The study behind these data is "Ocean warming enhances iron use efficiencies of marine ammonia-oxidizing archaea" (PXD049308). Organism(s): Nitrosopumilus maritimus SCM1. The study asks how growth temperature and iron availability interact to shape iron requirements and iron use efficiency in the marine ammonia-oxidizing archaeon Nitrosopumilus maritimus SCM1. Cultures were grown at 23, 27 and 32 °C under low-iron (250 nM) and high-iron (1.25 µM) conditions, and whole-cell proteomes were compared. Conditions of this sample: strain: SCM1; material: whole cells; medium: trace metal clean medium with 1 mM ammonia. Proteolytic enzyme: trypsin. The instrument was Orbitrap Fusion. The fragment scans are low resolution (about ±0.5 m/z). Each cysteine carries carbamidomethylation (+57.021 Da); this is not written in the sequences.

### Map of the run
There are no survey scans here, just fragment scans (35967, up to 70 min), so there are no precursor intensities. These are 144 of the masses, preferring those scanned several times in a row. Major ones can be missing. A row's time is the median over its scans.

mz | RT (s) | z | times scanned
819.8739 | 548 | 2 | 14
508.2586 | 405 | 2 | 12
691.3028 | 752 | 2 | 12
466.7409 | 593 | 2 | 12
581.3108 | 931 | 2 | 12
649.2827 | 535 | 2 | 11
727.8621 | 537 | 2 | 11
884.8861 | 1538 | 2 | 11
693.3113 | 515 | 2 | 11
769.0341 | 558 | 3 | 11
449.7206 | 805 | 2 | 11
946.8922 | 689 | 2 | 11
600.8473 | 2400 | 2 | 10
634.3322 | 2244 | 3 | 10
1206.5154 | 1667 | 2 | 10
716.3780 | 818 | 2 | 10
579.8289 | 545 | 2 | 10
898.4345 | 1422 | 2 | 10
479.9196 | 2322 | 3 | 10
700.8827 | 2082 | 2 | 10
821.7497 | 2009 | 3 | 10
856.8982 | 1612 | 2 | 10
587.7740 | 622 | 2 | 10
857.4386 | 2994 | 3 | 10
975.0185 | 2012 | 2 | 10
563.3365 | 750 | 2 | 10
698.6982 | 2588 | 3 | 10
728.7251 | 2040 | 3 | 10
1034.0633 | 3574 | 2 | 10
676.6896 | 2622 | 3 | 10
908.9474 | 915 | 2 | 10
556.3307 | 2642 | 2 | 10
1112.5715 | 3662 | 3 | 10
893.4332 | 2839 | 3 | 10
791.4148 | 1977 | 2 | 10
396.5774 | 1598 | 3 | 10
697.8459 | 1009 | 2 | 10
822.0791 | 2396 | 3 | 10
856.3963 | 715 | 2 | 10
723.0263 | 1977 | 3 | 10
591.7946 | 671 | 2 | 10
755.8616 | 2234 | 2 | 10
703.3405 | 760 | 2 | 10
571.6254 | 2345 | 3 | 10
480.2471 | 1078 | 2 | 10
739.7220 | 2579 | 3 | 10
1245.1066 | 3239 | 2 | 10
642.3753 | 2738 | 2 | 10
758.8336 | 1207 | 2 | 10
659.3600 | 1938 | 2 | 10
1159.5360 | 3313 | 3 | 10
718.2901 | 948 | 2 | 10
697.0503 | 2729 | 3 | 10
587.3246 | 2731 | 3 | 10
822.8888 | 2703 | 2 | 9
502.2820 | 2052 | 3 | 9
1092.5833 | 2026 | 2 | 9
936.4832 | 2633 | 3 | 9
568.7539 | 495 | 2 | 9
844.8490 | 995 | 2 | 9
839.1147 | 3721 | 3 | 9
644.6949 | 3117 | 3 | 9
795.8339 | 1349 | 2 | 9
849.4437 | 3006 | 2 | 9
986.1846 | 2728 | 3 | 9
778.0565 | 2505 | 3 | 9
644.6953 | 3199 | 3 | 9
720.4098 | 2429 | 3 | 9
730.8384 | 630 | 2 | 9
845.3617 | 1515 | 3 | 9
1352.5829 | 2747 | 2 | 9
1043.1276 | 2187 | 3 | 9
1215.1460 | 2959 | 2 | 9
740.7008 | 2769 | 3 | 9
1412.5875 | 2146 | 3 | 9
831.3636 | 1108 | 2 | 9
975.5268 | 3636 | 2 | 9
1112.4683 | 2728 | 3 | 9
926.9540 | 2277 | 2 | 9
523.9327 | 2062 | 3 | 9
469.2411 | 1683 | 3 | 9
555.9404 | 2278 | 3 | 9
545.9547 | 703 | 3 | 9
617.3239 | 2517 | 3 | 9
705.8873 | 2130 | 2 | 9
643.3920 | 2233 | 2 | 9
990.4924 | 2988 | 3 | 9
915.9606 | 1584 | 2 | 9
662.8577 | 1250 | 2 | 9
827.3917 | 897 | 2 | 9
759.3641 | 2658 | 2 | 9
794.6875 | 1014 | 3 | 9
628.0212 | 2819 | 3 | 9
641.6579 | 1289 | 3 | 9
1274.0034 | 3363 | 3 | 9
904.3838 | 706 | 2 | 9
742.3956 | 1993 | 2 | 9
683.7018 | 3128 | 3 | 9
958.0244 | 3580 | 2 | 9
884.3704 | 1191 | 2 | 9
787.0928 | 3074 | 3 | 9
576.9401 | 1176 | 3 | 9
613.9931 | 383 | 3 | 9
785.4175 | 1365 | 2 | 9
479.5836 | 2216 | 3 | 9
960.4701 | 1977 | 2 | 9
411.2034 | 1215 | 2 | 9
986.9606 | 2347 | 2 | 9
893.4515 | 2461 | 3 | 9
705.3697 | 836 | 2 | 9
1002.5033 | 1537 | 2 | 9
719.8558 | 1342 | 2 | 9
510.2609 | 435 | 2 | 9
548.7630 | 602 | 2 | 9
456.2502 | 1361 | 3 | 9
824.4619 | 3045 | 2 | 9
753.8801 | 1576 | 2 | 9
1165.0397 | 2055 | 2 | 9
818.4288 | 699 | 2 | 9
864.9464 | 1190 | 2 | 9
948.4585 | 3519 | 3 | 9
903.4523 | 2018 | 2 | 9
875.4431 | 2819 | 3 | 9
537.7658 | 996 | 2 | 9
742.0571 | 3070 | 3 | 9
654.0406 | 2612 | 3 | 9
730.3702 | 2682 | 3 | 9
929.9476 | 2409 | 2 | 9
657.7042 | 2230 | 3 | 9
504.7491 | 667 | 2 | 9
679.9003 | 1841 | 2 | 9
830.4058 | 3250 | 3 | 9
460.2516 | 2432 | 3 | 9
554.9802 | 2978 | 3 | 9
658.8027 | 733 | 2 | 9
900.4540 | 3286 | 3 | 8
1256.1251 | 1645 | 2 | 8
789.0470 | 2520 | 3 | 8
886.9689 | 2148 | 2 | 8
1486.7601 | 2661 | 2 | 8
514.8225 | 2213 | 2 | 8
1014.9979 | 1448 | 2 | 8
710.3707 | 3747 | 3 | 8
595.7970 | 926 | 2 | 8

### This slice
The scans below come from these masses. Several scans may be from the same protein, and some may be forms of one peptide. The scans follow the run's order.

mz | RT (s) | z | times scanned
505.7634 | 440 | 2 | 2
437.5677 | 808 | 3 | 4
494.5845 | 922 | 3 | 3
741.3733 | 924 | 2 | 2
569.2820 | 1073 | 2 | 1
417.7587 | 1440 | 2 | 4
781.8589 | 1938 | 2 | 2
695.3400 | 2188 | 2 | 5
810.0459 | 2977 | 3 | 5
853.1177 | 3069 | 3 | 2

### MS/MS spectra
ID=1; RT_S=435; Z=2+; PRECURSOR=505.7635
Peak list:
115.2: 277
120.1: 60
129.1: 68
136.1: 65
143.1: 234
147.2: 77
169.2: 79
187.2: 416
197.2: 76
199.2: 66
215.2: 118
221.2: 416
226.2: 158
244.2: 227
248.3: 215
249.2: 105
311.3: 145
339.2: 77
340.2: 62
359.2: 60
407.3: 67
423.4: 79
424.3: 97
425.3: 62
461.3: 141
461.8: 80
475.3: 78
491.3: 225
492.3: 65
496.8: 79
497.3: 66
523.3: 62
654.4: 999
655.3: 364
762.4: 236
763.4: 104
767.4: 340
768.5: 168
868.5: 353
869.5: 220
Likeliest peptide: AATLYNETK
Conf.: 0.99
Peak annotations: y5 at 654.4; y5 isotope at 655.3; y7 at 868.5; y6 at 767.4; a2 at 115.2; b2 at 143.1; b3 at 244.2; y4 at 491.3; y7 isotope at 869.5; y2 at 248.3; y6 isotope at 768.5; b3-H2O at 226.2; y8-H2O^2 at 461.3; precursor-H2O^2 at 496.8; y1 at 147.2; b4-H2O at 339.2; y1-H2O at 129.1; imm Y at 136.1; y3-H2O at 359.2

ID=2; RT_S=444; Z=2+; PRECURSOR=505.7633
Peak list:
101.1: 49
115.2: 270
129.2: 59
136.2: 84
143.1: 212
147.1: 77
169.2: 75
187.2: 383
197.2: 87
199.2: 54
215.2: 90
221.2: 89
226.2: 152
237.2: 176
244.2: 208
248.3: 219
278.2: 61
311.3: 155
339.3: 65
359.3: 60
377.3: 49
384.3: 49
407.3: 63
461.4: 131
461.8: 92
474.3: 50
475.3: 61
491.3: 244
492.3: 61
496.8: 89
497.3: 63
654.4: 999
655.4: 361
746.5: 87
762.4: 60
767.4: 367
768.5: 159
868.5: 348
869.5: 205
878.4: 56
The same precursor as scan 1 and at about the same time. The peaks in common include scan 1's b2, b3, y1, y2, y4, y5, y6 and y7.
Likeliest peptide: AATLYNETK
Conf.: 0.99
Peak annotations: y5 at 654.4; y6 at 767.4; y5 isotope at 655.4; y7 at 868.5; a2 at 115.2; y4 at 491.3; y2 at 248.3; b2 at 143.1; b3 at 244.2; y7 isotope at 869.5; y4-H2O^2 at 237.2; y6 isotope at 768.5; b3-H2O at 226.2; y8-H2O^2 at 461.4; precursor-H2O^2 at 496.8; imm Y at 136.2; y1 at 147.1; b4-H2O at 339.3; y3-H2O at 359.3; y1-H2O at 129.2; y4-NH3 at 474.3; y6^2 at 384.3; y3 at 377.3

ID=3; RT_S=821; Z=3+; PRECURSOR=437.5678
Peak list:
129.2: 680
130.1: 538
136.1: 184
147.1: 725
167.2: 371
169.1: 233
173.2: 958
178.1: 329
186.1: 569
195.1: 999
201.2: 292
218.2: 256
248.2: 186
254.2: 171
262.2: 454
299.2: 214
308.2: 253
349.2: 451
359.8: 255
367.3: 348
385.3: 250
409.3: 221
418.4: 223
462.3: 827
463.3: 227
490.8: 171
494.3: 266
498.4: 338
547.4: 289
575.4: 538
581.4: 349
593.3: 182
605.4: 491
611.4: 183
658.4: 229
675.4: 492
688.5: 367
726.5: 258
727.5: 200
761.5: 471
Likeliest peptide: GHLADVHYSIAK
Conf.: 0.99
Peak annotations: b2 at 195.1; y1 at 147.1; y1-H2O at 129.2; a2 at 167.2; y5 at 581.4; y2-NH3 at 201.2; b10^2 at 547.4; b5 at 494.3; y2 at 218.2; y6^2 at 359.8; b3 at 308.2; y4 at 418.4; y7^2 at 409.3; imm Y at 136.1; b6 at 593.3; b9^2 at 490.8

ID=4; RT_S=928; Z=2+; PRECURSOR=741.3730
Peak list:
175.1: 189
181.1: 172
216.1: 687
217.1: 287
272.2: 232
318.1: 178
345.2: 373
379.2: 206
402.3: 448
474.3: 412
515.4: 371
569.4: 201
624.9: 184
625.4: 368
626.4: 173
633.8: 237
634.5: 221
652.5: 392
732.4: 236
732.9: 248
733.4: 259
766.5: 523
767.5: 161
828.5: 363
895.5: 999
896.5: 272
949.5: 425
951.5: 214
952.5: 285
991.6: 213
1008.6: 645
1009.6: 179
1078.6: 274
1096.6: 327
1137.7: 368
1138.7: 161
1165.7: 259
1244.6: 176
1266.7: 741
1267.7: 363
Likeliest peptide: SQEEIENHINLR
Conf.: 0.99
Peak annotations: y7 at 895.5; y10 at 1266.7; b2 at 216.1; y8 at 1008.6; y6 at 766.5; y3 at 402.3; b8-H2O at 949.5; b4 at 474.3; y5 at 652.5; b3 at 345.2; y4 at 515.4; y9 at 1137.7; y10 isotope at 1267.7; y7 isotope at 896.5; y10^2 at 633.8; precursor-H2O^2 at 732.4; y5-H2O at 634.5; y8-NH3 at 991.6; b5-H2O at 569.4; y1 at 175.1; y10-H2O^2 at 624.9; y8 isotope at 1009.6; y6 isotope at 767.5; y9 isotope at 1138.7

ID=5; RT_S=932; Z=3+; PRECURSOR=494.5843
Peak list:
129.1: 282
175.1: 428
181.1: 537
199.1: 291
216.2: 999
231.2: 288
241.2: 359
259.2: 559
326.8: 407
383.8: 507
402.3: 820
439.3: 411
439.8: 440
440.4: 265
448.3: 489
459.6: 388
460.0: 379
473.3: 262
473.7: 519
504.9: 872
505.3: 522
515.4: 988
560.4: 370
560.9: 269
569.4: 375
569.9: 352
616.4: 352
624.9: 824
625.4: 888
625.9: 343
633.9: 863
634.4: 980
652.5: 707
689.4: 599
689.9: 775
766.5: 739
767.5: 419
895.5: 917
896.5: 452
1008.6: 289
Same neutral mass as scan 4, in a different charge state and at about the same time. The peaks in common include scan 4's y1, y3, y4, y5, y6, y7, y8 and y10^2.
Likeliest peptide: SQEEIENHINLR
Conf.: 0.99
Peak annotations: b2 at 216.2; y4 at 515.4; y7 at 895.5; y8^2 at 504.9; y10^2 at 633.9; y3 at 402.3; y6 at 766.5; y5 at 652.5; y6^2 at 383.8; y7^2 at 448.3; y7 isotope at 896.5; y1 at 175.1; y6 isotope at 767.5; y5^2 at 326.8; y9^2 at 569.4; b2-NH3 at 199.1; y8 at 1008.6

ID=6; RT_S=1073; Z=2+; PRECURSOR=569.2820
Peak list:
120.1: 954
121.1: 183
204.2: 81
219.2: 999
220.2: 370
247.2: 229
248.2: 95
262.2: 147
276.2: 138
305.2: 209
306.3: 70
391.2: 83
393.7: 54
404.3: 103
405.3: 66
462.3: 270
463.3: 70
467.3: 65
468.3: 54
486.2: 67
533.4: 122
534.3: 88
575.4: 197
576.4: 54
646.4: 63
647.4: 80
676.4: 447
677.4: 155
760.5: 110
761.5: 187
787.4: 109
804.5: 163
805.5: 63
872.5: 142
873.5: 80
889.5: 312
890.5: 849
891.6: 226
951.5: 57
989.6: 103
Likeliest peptide: ADFQTLAESR
Conf.: 0.99
Peak annotations: imm F at 120.1; y6 at 676.4; b4 or y4 at 462.3; y5 at 575.4; y7 at 804.5; y6 isotope at 677.4; y2 at 262.2; y7-NH3 at 787.4; y3 at 391.2; y8-H2O^2 at 467.3; y7 isotope at 805.5; y8 at 951.5; y7-H2O^2 at 393.7; y5 isotope at 576.4

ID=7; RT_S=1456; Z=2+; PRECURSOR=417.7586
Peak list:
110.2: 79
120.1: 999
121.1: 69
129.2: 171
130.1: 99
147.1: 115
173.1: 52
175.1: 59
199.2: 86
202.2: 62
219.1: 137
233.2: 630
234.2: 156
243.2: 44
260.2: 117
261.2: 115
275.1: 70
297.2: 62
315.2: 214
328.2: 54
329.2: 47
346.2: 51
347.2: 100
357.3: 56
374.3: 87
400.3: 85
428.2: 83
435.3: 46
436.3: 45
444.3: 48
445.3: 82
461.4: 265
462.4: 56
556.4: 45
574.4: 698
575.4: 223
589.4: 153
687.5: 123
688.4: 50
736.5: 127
Likeliest peptide: FIISNLK
Conf.: 0.99
Peak annotations: y5 at 574.4; a2 at 233.2; y4 or b4 at 461.4; b5 at 575.4; y1-H2O at 129.2; y6 at 687.5; y2 at 260.2; y1 at 147.1; b2 at 261.2; y3 or b3 at 374.3; a3 at 346.2; b6 at 688.4; y5-H2O at 556.4; b2-H2O at 243.2

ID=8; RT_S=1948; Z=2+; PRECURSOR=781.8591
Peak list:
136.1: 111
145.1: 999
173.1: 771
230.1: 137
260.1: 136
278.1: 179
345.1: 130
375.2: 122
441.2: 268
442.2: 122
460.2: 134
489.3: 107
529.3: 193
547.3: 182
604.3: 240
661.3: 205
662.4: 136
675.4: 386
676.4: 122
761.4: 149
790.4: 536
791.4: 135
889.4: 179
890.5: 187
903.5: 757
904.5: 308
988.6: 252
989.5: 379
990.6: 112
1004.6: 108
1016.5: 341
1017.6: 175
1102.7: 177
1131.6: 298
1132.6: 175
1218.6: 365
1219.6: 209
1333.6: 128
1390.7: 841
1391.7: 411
Likeliest peptide: TAGDSDILDAYYMK
Conf.: 0.99
Peak annotations: a2 at 145.1; y12 at 1390.7; b2 at 173.1; y7 at 903.5; y6 at 790.4; y12 isotope at 1391.7; y5 at 675.4; y10 at 1218.6; y8 at 1016.5; y7 isotope at 904.5; y9 at 1131.6; y3 at 441.2; y4 at 604.3; y10 isotope at 1219.6; b6-H2O at 529.3; b6 at 547.3; y2 at 278.1; y8 isotope at 1017.6; y9 isotope at 1132.6; b3 at 230.1; y2-H2O at 260.1; y6 isotope at 791.4; b4 at 345.1; y11 at 1333.6; y5 isotope at 676.4; imm Y at 136.1

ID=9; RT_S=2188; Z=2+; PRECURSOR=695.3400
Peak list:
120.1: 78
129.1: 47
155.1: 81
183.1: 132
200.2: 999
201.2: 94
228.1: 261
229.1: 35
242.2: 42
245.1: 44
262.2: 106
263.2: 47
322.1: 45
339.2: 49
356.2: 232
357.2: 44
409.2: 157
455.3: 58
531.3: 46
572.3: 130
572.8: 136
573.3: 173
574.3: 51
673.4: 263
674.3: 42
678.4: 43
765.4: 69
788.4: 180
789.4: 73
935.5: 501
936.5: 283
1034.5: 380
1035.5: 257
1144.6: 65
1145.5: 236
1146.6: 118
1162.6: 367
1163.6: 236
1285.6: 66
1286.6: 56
Likeliest peptide: NIQVFDTYFDK
Conf.: 0.99
Peak annotations: a2 at 200.2; y7 at 935.5; y8 at 1034.5; y9 at 1162.6; y7 isotope at 936.5; y5 at 673.4; b2 at 228.1; y8 isotope at 1035.5; y9 isotope at 1163.6; y9-NH3 at 1145.5; b3 at 356.2; y6 at 788.4; y3 at 409.2; y9-H2O^2 at 572.8; y4 at 572.3; y9-NH3 isotope at 1146.6; y2 at 262.2; imm F at 120.1; y6 isotope at 789.4; y9-H2O at 1144.6; b4 at 455.3; b3-NH3 at 339.2; y1-H2O at 129.1; b3 isotope at 357.2; y2-NH3 at 245.1; y5 isotope at 674.3

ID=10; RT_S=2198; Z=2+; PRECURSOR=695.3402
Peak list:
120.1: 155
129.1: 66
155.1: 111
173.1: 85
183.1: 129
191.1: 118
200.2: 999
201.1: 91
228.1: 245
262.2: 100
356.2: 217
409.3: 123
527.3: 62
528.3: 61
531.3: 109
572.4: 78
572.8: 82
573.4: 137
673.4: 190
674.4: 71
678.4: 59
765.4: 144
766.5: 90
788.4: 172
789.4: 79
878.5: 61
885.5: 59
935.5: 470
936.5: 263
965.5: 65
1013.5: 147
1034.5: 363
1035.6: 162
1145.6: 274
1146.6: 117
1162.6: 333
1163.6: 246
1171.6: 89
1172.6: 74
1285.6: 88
Same precursor as scan 9 and at about the same time. Recurring here: that scan's y2, y3, y4, y5, y6, y7, y8 and y9.
Likeliest peptide: NIQVFDTYFDK
Conf.: 0.99
Peak annotations: a2 at 200.2; y7 at 935.5; y8 at 1034.5; y9 at 1162.6; y9-NH3 at 1145.6; y7 isotope at 936.5; y9 isotope at 1163.6; b2 at 228.1; b3 at 356.2; y5 at 673.4; y6 at 788.4; y8 isotope at 1035.6; imm F at 120.1; y3 at 409.3; y9-NH3 isotope at 1146.6; y2 at 262.2; y9-H2O^2 at 572.8; y6 isotope at 789.4; y4 at 572.4; y5 isotope at 674.4; y1-H2O at 129.1

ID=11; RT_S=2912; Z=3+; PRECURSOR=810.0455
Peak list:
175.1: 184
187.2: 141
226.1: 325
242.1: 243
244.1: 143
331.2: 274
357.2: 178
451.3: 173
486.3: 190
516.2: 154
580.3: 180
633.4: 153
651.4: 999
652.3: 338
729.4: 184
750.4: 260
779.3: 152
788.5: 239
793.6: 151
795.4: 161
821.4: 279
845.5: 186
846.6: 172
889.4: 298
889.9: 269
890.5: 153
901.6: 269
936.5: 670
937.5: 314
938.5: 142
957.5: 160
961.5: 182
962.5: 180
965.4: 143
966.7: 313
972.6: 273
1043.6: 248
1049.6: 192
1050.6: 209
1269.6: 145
Likeliest peptide: YKDMIPQMENELDAVAEFER
Conf.: 0.90
Peak annotations: y5 or b5 at 651.4; y8 at 936.5; y3^2 at 226.1; y8 isotope at 937.5; y15^2 or b15^2 at 889.4; y7 at 821.4; y6 at 750.4; y9 at 1049.6; y1 at 175.1; y4 at 580.3; y3 at 451.3; b13-H2O^2 at 795.4; b5-H2O or y5-H2O at 633.4

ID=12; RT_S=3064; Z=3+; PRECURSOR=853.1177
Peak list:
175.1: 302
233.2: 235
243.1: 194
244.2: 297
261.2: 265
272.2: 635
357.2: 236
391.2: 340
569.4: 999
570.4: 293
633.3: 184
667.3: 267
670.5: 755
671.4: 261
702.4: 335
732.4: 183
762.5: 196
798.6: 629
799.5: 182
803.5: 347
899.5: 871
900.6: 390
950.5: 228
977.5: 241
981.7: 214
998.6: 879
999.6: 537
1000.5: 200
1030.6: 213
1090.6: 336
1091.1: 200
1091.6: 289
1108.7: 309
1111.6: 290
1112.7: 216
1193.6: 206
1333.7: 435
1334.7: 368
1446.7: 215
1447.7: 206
Likeliest peptide: FWGLEESQIQDLIVTQTPTVPR
Conf.: 0.99
Peak annotations: y5 at 569.4; y9 at 998.6; y8 at 899.5; y6 at 670.5; y2 at 272.2; y7 at 798.6; y9 isotope at 999.6; b11 at 1333.7; y8 isotope at 900.6; b11 isotope at 1334.7; b3 at 391.2; b9 at 1090.6; y1 at 175.1; y5 isotope at 570.4; y10 at 1111.6; b11^2 at 667.3; y6 isotope at 671.4; b8 at 977.5; b12 at 1446.7; y9-NH3 at 981.7; b12 isotope at 1447.7; b6 at 762.5; b5 at 633.3; y7 isotope at 799.5

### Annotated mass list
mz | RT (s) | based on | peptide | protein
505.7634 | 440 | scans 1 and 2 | AATLYNETK | H(+)-transporting two-sector ATPase (A9A2R9)
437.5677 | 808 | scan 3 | GHLADVHYSIAK | H(+)-transporting two-sector ATPase (A9A2R9)
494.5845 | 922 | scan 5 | SQEEIENHINLR | H(+)-transporting two-sector ATPase (A9A2R9)
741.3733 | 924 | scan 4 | SQEEIENHINLR | H(+)-transporting two-sector ATPase (A9A2R9)
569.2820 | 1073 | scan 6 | ADFQTLAESR | H(+)-transporting two-sector ATPase (A9A2R9)
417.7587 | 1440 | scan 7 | FIISNLK | H(+)-transporting two-sector ATPase (A9A2R9)
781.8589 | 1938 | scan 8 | TAGDSDILDAYYMK | H(+)-transporting two-sector ATPase (A9A2R9)
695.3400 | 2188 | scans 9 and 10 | NIQVFDTYFDK | H(+)-transporting two-sector ATPase (A9A2R9)
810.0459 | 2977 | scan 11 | YKDMIPQMENELDAVAEFER | H(+)-transporting two-sector ATPase (A9A2R9)
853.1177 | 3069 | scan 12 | FWGLEESQIQDLIVTQTPTVPR | H(+)-transporting two-sector ATPase (A9A2R9)

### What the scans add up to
- Scans 1, 2, 3, 4, 5, 6, 7, 8, 9, 10, 11 and 12: 9 peptides of H(+)-transporting two-sector ATPase (Nmar_1700, A9A2R9). These scans cover residues 22-31, 67-99, 110-121, 160-179, 218-239 and 263-282 of its 344 residues.